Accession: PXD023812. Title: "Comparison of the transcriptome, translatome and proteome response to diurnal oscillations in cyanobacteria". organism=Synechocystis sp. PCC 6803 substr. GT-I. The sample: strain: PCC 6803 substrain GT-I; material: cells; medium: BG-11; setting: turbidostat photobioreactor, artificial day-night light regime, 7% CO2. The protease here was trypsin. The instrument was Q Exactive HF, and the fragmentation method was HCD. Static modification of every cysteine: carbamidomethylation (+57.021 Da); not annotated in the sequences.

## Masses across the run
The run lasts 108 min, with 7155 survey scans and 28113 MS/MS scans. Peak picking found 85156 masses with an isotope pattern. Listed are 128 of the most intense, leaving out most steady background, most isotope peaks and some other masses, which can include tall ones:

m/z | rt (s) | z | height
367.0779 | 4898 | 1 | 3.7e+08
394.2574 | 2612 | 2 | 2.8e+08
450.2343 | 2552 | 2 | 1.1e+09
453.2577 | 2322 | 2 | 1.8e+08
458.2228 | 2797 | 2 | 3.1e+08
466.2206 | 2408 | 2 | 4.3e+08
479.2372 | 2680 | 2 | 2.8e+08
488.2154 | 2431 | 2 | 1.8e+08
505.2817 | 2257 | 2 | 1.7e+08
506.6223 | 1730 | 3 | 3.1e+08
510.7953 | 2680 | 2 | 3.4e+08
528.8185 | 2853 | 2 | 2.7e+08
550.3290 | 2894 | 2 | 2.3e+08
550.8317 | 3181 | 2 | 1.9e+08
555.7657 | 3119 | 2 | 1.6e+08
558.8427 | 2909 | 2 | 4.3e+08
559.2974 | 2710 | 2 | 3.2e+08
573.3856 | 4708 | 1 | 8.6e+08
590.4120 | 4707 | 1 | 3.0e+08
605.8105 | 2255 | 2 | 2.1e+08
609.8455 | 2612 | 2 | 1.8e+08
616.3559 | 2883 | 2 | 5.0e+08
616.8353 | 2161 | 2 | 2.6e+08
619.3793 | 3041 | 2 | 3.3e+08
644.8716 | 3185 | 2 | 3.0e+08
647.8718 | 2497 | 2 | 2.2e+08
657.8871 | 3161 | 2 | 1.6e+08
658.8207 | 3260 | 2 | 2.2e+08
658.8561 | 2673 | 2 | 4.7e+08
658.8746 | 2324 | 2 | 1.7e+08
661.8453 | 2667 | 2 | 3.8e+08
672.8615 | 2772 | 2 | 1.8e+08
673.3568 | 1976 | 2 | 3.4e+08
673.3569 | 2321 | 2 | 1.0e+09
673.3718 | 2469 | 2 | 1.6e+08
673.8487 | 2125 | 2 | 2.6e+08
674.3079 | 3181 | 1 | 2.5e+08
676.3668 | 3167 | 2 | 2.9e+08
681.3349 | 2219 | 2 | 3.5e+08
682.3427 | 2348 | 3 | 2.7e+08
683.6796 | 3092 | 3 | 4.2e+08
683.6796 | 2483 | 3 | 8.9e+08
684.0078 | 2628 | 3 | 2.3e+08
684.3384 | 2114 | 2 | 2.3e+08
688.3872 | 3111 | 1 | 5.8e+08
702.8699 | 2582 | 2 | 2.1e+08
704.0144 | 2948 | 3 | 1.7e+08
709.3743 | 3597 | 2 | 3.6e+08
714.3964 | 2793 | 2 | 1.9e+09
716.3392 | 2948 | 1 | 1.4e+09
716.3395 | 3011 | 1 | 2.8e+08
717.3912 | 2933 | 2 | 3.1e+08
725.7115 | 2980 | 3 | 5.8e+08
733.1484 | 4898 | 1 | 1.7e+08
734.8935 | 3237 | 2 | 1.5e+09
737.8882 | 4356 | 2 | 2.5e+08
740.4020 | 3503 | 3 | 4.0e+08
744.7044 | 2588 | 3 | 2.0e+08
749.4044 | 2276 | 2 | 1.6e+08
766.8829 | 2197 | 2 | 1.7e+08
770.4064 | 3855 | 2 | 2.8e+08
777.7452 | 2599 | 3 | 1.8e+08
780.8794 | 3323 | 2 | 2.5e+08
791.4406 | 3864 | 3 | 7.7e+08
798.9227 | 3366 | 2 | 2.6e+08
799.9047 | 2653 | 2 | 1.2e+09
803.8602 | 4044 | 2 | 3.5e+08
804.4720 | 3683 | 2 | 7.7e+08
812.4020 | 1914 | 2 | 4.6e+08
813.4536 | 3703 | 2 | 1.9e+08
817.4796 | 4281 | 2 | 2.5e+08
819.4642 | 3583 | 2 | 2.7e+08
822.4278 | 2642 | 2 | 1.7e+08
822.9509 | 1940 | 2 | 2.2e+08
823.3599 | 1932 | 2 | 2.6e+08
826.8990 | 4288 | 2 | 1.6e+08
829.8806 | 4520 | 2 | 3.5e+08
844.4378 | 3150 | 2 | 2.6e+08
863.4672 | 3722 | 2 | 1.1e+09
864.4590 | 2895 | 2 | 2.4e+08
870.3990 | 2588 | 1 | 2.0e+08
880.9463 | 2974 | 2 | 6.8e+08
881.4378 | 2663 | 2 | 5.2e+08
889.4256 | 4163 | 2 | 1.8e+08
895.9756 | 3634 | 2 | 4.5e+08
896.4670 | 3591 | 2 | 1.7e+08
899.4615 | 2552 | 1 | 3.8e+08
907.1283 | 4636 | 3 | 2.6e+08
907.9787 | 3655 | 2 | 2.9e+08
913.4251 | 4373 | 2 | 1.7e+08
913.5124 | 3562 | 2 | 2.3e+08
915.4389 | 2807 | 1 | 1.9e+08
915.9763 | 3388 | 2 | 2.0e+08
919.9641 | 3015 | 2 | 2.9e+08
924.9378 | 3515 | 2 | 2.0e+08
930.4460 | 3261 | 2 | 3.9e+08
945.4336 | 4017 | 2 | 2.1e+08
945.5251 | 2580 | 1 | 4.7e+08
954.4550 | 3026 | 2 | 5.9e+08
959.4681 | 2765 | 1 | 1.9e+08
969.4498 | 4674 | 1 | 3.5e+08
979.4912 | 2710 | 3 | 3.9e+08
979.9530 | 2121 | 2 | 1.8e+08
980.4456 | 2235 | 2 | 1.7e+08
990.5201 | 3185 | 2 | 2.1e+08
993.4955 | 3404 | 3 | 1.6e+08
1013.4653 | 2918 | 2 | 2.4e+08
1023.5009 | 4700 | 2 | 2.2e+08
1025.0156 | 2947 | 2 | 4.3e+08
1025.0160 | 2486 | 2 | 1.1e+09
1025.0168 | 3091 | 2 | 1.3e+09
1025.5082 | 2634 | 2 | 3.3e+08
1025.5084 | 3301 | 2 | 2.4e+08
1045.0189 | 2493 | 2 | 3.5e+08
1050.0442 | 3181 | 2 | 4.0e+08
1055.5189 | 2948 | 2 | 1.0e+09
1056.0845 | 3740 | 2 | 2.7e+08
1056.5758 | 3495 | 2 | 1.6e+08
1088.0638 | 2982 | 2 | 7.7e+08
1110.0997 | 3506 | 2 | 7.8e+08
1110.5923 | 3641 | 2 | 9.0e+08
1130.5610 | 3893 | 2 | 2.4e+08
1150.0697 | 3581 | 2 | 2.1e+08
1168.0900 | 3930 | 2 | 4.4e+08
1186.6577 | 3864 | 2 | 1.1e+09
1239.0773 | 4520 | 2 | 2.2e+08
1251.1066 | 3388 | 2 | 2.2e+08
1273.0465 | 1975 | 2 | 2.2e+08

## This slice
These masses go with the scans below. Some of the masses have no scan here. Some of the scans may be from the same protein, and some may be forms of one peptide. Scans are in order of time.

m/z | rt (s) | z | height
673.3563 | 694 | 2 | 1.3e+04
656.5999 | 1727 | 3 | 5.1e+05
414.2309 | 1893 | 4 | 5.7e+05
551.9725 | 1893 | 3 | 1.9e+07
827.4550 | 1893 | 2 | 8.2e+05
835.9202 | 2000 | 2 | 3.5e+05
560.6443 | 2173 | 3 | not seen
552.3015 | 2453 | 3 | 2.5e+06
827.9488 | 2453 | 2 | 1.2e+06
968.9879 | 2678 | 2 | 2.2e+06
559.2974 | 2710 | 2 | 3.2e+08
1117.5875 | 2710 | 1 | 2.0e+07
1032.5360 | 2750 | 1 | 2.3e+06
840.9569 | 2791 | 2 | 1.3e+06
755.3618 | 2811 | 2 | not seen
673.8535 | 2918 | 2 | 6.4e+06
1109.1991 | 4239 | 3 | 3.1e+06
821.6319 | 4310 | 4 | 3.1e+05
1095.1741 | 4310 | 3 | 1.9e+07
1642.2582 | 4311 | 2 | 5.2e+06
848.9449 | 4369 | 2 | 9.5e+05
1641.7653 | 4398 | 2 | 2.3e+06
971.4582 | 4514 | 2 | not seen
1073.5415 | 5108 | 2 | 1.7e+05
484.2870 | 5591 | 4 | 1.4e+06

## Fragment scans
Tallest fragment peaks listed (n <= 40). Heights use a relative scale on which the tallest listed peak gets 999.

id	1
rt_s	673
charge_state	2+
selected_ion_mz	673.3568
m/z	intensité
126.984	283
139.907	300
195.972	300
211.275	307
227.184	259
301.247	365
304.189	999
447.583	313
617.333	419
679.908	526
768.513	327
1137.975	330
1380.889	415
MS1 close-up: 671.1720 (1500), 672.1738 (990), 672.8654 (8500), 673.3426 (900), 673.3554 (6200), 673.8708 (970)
Proposed peptide: (+42.01)-QIESKTNTNIR [55%]
From: Uncharacterized transporter sll0355 (sll0355, P74436), if the peptide is right
Peak assignments: 617.333 y5

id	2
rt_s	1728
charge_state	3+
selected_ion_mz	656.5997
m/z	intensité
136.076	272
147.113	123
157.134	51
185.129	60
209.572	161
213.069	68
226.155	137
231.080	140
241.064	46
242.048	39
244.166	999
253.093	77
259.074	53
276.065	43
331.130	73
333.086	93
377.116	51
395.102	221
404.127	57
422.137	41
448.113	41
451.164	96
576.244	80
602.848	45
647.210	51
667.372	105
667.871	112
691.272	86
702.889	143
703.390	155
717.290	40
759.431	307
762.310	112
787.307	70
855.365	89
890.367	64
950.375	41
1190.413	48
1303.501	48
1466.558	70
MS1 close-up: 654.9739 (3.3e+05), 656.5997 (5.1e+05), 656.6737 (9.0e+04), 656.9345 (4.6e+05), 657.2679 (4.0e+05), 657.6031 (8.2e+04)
Proposed peptide: no peptide assigned

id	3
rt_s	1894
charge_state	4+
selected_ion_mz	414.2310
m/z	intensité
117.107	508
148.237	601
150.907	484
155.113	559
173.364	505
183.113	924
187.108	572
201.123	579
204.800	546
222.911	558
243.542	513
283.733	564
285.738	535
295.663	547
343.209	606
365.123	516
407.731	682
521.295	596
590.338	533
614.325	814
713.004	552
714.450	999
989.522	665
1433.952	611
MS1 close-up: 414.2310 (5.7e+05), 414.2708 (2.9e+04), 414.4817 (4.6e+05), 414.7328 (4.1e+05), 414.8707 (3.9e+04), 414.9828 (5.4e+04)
Proposed peptide: VSAQNINIEASVPRR [90%]
From: Phycobilisome rod-core linker polypeptide CpcG (cpcG, P73093)
Peak assignments: 187.108 b2, 343.209 y6(2+), 407.731 y7(2+), 521.295 y9(2+)

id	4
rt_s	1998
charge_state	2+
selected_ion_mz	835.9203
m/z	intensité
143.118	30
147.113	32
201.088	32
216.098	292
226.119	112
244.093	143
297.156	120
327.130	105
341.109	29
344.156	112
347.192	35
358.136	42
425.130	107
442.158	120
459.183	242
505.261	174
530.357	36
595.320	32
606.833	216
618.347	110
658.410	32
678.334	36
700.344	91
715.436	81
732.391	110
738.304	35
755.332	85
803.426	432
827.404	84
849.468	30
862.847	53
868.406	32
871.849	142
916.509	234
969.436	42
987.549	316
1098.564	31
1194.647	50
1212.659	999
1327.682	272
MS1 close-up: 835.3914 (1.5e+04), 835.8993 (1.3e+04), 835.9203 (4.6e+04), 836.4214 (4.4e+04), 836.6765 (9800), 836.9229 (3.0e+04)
Proposed peptide: TNQDPQAIANLGTAEK [99%]
From: Universal stress protein Slr1230 (slr1230, P73475)
Peak assignments: 147.113 y1, 201.088 AE internal, 216.098 b2, 226.119 PQ internal, 244.093 QD internal, 297.156 PQA internal, 327.130 b3-17, 344.156 b3, 347.192 y3, 358.136 NQD internal, 442.158 b4-17, 459.183 b4, 505.261 y5, 595.320 PQAIAN internal, 606.833 y12(2+), 618.347 y6, 732.391 y7, 738.304 b7-17, 755.332 b7, 803.426 y8, 827.404 parent-17(2+), 916.509 y9, 987.549 y10, 1194.647 y12-18, 1212.659 y12, 1327.682 y13

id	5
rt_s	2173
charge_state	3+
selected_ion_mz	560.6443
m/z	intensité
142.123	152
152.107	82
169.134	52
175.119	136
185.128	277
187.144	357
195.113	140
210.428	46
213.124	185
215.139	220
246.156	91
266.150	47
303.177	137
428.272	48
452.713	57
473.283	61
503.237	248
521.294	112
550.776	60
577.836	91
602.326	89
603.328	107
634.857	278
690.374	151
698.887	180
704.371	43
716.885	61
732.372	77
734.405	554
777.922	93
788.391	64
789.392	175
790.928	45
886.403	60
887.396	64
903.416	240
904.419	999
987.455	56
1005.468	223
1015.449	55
Proposed peptide: (+26.02)-VSAQNINIEASVPRR [80%]
From: Phycobilisome rod-core linker polypeptide CpcG (cpcG, P73093), if the peptide is right
Peak assignments: 175.119 y1, 185.128 a2, 195.113 b2-18, 213.124 b2, 266.150 b3-18, 428.272 y3, 521.294 y9(2+), 577.836 y10(2+), 634.857 y11(2+), 690.374 y12-17(2+), 698.887 y12(2+), 734.405 y13(2+), 777.922 y14(2+)

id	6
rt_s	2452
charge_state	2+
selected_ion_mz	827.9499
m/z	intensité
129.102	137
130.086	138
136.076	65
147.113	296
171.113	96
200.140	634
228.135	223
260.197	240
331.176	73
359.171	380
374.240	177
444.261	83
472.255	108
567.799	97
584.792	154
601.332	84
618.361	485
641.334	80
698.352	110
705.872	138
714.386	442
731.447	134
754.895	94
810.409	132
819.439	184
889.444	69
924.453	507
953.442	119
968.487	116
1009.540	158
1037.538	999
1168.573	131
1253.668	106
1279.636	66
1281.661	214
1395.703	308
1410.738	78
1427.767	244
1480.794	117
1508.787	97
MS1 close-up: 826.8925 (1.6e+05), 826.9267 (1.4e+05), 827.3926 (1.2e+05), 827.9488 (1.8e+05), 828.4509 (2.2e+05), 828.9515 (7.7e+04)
Proposed peptide: NLPGREAGELPFNIK [99%]
From: Phycobilisome rod-core linker polypeptide CpcG (cpcG, P73093)
Peak assignments: 129.102 y1-18, 130.086 y1-17, 147.113 y1, 200.140 a2, 228.135 b2, 260.197 y2, 359.171 PFN internal, 374.240 y3, 472.255 LPFN internal, 567.799 b11(2+), 601.332 y5-17, 618.361 y5, 641.334 b12(2+), 698.352 b13(2+), 705.872 y13-17(2+), 714.386 y13(2+), 731.447 y6, 754.895 b14(2+), 819.439 parent-17(2+), 924.453 b9, 1009.540 a10, 1037.538 b10, 1253.668 a12, 1281.661 b12, 1395.703 b13, 1410.738 y13-17, 1427.767 y13, 1480.794 a14, 1508.787 b14

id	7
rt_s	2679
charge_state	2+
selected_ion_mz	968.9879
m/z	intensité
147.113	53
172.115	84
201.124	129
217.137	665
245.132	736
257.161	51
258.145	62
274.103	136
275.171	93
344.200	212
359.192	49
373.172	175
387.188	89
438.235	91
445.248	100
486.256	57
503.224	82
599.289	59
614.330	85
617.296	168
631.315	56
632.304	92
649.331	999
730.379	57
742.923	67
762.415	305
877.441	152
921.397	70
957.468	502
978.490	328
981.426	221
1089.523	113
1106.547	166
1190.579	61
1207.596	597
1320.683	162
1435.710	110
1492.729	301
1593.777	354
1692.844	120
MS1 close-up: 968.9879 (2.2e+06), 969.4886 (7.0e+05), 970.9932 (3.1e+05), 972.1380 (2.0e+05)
Proposed peptide: MIVTGDITQTDLPNYQK [99%]
From: PhoH-like protein (slr2047, P73090)
Peak assignments: 147.113 y1, 201.124 VT internal, 217.137 a2, 245.132 b2, 257.161 y2-18, 258.145 y2-17, 274.103 TGD internal, 275.171 y2, 344.200 b3, 373.172 VTGD internal, 387.188 TGDI internal, 438.235 y3, 445.248 b4, 503.224 PNYQ internal, 599.289 b6-18, 617.296 b6, 632.304 y5-17, 649.331 y5, 730.379 b7, 762.415 y6, 877.441 y7, 978.490 y8, 1089.523 y9-17, 1106.547 y9, 1190.579 y10-17, 1207.596 y10, 1320.683 y11, 1435.710 y12, 1492.729 y13, 1593.777 y14, 1692.844 y15

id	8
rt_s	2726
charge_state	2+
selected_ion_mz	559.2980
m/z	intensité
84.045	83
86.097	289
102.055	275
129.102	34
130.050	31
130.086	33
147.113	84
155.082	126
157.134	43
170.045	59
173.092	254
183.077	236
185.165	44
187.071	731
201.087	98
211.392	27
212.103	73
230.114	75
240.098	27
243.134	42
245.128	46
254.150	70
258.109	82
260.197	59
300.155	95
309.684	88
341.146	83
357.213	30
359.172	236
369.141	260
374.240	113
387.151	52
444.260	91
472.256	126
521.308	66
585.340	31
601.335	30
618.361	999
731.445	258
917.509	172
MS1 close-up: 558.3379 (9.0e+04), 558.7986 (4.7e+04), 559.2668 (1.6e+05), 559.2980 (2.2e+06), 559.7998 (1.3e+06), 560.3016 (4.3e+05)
Against scan 6, the neutral mass is about 537.30 Da lighter. The peaks in common include scan 6's y1, y2, y3, y5 and y6. Shifted by that mass: that scan's b9 to 387.151 (b4 here).
Proposed peptide: EAGELPFNIK [99%]
From: Phycobilisome rod-core linker polypeptide CpcG (cpcG, P73093)
Peak assignments: 84.045 E-18 immonium, 86.097 L/I immonium, 102.055 a1, 129.102 y1-18, 130.086 y1-17, 147.113 y1, 173.092 a2, 183.077 b2-18, 187.071 GE internal, 201.087 b2, 230.114 a3, 240.098 b3-18, 243.134 EL internal, 245.128 PF internal, 258.109 b3, 260.197 y2, 300.155 GEL internal, 309.684 y5(2+), 357.213 y3-17, 359.172 PFN internal, 369.141 b4-18, 374.240 y3, 387.151 b4, 472.256 LPFN internal, 521.308 y4, 601.335 y5-17, 618.361 y5, 731.445 y6, 917.509 y8

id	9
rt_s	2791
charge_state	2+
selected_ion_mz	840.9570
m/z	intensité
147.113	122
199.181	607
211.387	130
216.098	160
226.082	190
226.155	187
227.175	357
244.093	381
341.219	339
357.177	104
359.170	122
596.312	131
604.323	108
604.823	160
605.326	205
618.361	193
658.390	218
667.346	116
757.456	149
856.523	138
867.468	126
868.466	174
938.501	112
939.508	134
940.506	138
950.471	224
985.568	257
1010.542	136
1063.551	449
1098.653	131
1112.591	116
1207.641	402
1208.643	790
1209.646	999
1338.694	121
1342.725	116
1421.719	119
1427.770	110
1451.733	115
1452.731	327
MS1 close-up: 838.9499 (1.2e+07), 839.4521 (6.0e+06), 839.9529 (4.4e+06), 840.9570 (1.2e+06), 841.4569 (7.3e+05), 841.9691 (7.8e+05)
Proposed peptide: (+26.02)-NLPGREAGELPFNIK [35%]
From: Phycobilisome rod-core linker polypeptide CpcG (cpcG, P73093), if the peptide is right
Peak assignments: 147.113 y1, 226.155 a2, 618.361 y5, 950.471 b9, 1063.551 b10, 1421.719 b13, 1427.770 y13

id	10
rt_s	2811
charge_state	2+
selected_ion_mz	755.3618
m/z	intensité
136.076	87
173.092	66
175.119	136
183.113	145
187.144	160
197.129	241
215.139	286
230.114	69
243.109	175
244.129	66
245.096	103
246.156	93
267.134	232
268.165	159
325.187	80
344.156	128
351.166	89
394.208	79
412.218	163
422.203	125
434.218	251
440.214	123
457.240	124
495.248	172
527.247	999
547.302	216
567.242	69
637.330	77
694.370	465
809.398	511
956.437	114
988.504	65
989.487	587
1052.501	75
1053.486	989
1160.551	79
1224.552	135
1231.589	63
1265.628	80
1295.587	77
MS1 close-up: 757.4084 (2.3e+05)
Proposed peptide: LTAGNPM(+15.99)N(+0.98)FLGMAR [99%]
From: Phycobilisome rod-core linker polypeptide CpcG (cpcG, P73093)
Peak assignments: 173.092 TA internal, 175.119 y1, 187.144 a2, 197.129 b2-18, 215.139 b2, 230.114 TAG internal, 243.109 AGN internal, 245.096 PM(+15.99) internal, 246.156 y2, 268.165 b3-18, 325.187 b4-18, 344.156 TAGN internal, 434.218 y4, 440.214 b5-17, 457.240 b5, 495.248 y9-64(2+), 527.247 y9(2+), 547.302 y5, 637.330 b7-64, 694.370 y6, 809.398 y7, 956.437 y8, 989.487 y9-64, 1053.486 y9, 1160.551 y11-64, 1224.552 y11, 1231.589 y12-64, 1295.587 y12

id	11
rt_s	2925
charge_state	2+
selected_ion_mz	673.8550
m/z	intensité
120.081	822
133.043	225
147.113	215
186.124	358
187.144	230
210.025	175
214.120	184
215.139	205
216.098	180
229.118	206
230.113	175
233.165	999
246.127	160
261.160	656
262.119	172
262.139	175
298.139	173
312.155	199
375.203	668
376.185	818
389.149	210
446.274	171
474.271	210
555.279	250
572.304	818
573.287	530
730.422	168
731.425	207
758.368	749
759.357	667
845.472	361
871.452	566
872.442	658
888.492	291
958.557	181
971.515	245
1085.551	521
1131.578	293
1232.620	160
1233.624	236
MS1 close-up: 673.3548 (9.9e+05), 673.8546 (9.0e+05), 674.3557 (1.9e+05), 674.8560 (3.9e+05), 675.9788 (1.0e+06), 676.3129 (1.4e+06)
Proposed peptide: LDCLNTAADLLK [90%]
From: Slr1800 protein (slr1800, P72814)
Peak assignments: 133.043 C(cam) immonium, 147.113 y1, 229.118 b2, 389.149 b3, 731.425 y7, 845.472 y8, 958.557 y9, 1233.624 y11

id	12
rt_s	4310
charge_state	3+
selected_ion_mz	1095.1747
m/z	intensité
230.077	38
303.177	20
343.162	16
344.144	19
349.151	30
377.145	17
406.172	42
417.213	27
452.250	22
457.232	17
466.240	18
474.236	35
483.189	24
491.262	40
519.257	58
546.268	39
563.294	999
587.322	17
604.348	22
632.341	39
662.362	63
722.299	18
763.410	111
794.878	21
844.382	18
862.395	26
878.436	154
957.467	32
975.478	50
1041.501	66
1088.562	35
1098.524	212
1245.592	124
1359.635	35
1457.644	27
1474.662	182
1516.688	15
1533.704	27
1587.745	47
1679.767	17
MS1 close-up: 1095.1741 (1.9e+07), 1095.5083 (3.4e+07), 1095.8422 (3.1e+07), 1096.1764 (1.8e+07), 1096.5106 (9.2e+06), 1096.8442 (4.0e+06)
Proposed peptide: GYQGLIDDLLNSDEYLN(+0.98)NFGYDTVPYQR [90%]; else GYQGLIDDLLNSDEYLNN(+0.98)FGYDTVPYQR [5%]
The peaks do not settle the modification site.
From: Phycobilisome rod-core linker polypeptide CpcG (cpcG, P73093)
Peak assignments for the first candidate: 230.077 N(+0.98)N internal, 303.177 y2, 343.162 LN(+0.98)N internal, 344.144 IDD internal, 349.151 b3, 377.145 N(+0.98)NF internal, 406.172 b4, 457.232 LIDD internal, 466.240 y3, 483.189 FGYD internal, 491.262 a5, 519.257 b5, 546.268 y4-17, 563.294 y4, 604.348 a6, 632.341 b6, 662.362 y5, 763.410 y6, 844.382 b8-18, 862.395 b8, 878.436 y7, 957.467 b9-18, 975.478 b9, 1041.501 y8, 1088.562 b10, 1098.524 y9, 1245.592 y10, 1359.635 y11, 1457.644 y12-17, 1474.662 y12, 1516.688 b14-17, 1533.704 b14, 1587.745 y13

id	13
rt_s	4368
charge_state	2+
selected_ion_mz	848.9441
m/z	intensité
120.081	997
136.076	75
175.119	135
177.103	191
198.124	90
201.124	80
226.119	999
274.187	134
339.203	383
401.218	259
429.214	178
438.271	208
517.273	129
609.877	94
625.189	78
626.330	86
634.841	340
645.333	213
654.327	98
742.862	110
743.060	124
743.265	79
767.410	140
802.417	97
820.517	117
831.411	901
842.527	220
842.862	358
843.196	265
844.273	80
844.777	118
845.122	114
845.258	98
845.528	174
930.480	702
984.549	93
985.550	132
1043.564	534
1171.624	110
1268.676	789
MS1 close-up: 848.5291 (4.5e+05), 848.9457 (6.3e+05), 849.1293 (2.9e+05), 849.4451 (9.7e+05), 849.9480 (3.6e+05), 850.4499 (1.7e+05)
Proposed peptide: (-17.03)-QLGFPQIVWQNEVR [99%]
From: Phycobilisome rod-core linker polypeptide CpcG (cpcG, P73093)
Peak assignments: 120.081 F immonium, 175.119 y1, 198.124 PQ-28 internal, 226.119 PQ internal, 274.187 y2, 339.203 PQI internal, 401.218 a4, 429.214 b4, 438.271 PQIV internal, 517.273 y4, 626.330 y10-17(2+), 634.841 y10(2+), 645.333 y5, 654.327 b6, 767.410 b7, 831.411 y6, 930.480 y7, 1043.564 y8, 1171.624 y9, 1268.676 y10

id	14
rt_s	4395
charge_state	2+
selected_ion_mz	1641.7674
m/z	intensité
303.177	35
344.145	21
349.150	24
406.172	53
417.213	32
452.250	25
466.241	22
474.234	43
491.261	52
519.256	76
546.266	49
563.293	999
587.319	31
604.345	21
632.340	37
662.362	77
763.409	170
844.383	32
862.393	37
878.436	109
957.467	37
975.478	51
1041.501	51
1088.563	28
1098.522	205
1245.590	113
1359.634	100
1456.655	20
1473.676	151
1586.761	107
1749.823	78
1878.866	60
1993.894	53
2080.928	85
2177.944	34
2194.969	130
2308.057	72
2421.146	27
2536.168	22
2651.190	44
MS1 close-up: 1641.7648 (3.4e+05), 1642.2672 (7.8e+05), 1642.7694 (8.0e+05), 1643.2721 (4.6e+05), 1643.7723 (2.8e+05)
Relative to scan 12, the neutral mass is about 0.98 Da lighter. Shared peaks include that scan's y4, y5, y6, y7, y8, y9, y10 and y11. Moved by the same mass: that scan's y12 to 1473.676, y13 to 1586.761.
Proposed peptide: GYQGLIDDLLNSDEYLNNFGYDTVPYQR [99%]
From: Phycobilisome rod-core linker polypeptide CpcG (cpcG, P73093)
Peak assignments: 303.177 y2, 344.145 IDD internal, 349.150 b3, 406.172 b4, 466.241 y3, 491.261 a5, 519.256 b5, 546.266 y4-17, 563.293 y4, 604.345 a6, 632.340 b6, 662.362 y5, 763.409 y6, 844.383 b8-18, 862.393 b8, 878.436 y7, 957.467 b9-18, 975.478 b9, 1041.501 y8, 1088.563 b10, 1098.522 y9, 1245.590 y10, 1359.634 y11, 1456.655 y12-17, 1473.676 y12, 1586.761 y13, 1749.823 y14, 1878.866 y15, 1993.894 y16, 2080.928 y17, 2177.944 y18-17, 2194.969 y18, 2308.057 y19, 2421.146 y20, 2536.168 y21, 2651.190 y22

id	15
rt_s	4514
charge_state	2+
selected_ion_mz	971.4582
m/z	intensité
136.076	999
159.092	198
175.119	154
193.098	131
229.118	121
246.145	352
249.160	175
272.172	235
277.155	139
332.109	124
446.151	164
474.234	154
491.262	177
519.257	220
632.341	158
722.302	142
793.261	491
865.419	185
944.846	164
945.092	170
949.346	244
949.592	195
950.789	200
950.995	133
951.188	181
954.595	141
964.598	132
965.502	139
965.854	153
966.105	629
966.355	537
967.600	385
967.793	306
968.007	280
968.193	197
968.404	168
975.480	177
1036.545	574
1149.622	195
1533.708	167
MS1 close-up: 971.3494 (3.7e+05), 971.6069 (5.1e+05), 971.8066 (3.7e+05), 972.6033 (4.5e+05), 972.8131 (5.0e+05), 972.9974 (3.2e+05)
Compared with scan 14, this peptide measures about 1340.62 Da lighter. Shared peaks include scan 14's b5, b6 and b9. Shifted by that mass: scan 14's y13 to 246.145 (y2 here).
Proposed peptide: GYQGLIDDLLNSDEYLN [90%]
From: Phycobilisome rod-core linker polypeptide CpcG (cpcG, P73093)
Peak assignments: 136.076 Y immonium, 193.098 a2, 229.118 y2-17, 246.145 y2, 332.109 SDE internal, 446.151 NSDE internal, 491.262 a5, 519.257 b5, 632.341 b6, 722.302 y6-18, 975.480 b9, 1533.708 b14

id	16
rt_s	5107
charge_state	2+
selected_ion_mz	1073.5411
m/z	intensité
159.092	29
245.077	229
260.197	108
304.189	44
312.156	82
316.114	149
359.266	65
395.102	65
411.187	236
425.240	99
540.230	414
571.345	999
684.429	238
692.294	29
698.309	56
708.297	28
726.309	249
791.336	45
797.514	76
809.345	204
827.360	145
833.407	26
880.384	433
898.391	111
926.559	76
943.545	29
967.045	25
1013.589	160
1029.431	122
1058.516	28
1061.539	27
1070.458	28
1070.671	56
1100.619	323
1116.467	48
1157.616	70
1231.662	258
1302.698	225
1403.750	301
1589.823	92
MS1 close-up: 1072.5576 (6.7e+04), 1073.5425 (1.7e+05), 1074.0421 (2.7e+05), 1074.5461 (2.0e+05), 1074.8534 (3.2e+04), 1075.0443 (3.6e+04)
Proposed peptide: QLADEWTAMSSELLPDVLK [99%]
From: Slr1800 protein (slr1800, P72814)
Peak assignments: 159.092 W immonium, 245.077 DE internal, 260.197 y2, 312.156 PDV internal, 316.114 ADE internal, 359.266 y3, 411.187 b4-17, 425.240 LPDV internal, 540.230 b5-17, 571.345 y5, 684.429 y6, 726.309 b6-17, 797.514 y7, 827.360 b7-17, 898.391 b8-17, 926.559 y8, 1013.589 y9, 1029.431 b9-17, 1100.619 y10, 1116.467 b10-17, 1231.662 y11, 1302.698 y12, 1403.750 y13, 1589.823 y14

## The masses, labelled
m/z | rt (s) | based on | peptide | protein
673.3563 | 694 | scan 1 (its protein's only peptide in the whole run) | (+42.01)-QIESKTNTNIR (uncertain) | sll0355, if the peptide is right (rests on one peptide)
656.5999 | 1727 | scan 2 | unassigned | -
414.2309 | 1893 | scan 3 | VSAQNINIEASVPRR | cpcG
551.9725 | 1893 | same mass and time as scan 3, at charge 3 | VSAQNINIEASVPRR | cpcG
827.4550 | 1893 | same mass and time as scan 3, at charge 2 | VSAQNINIEASVPRR | cpcG
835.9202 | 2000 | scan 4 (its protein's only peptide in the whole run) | TNQDPQAIANLGTAEK | slr1230 (rests on one peptide)
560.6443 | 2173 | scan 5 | (+26.02)-VSAQNINIEASVPRR (uncertain) | cpcG, if the peptide is right
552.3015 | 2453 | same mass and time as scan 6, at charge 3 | NLPGREAGELPFNIK | cpcG
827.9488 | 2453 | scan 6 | NLPGREAGELPFNIK | cpcG
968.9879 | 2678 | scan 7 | MIVTGDITQTDLPNYQK | slr2047
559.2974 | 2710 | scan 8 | EAGELPFNIK | cpcG
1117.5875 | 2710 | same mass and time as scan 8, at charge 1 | EAGELPFNIK | cpcG
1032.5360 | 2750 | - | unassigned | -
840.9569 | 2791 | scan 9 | (+26.02)-NLPGREAGELPFNIK (only a guess) | cpcG, if the peptide is right
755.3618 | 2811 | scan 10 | LTAGNPM(+15.99)N(+0.98)FLGMAR | cpcG
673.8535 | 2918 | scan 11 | LDCLNTAADLLK | Slr1800 protein (P72814)
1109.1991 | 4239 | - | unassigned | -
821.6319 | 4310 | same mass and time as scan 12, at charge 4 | GYQGLIDDLLNSDEYLN(+0.98)NFGYDTVPYQR (site uncertain) | cpcG
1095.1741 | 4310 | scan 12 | GYQGLIDDLLNSDEYLN(+0.98)NFGYDTVPYQR (site uncertain) | cpcG
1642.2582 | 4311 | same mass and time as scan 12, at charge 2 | GYQGLIDDLLNSDEYLN(+0.98)NFGYDTVPYQR (site uncertain) | cpcG
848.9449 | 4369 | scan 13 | (-17.03)-QLGFPQIVWQNEVR | cpcG
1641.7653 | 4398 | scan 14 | GYQGLIDDLLNSDEYLNNFGYDTVPYQR | cpcG
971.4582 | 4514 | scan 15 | GYQGLIDDLLNSDEYLN | cpcG
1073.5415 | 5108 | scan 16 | QLADEWTAMSSELLPDVLK | Slr1800 protein (P72814)
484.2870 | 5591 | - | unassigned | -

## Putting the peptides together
- Scans 3, 6, 8, 10, 12, 13, 14 and 15: 7 peptides of Phycobilisome rod-core linker polypeptide CpcG (cpcG, P73093). These scans cover residues 133-160, 163-177, 188-201, 210-223 and 235-249 of its 249 residues. Scans 5 and 9 may belong here too.
- Scans 11 and 16: 2 peptides of Slr1800 protein (slr1800, P72814). These scans cover residues 159-177 and 261-272 of its 355 residues.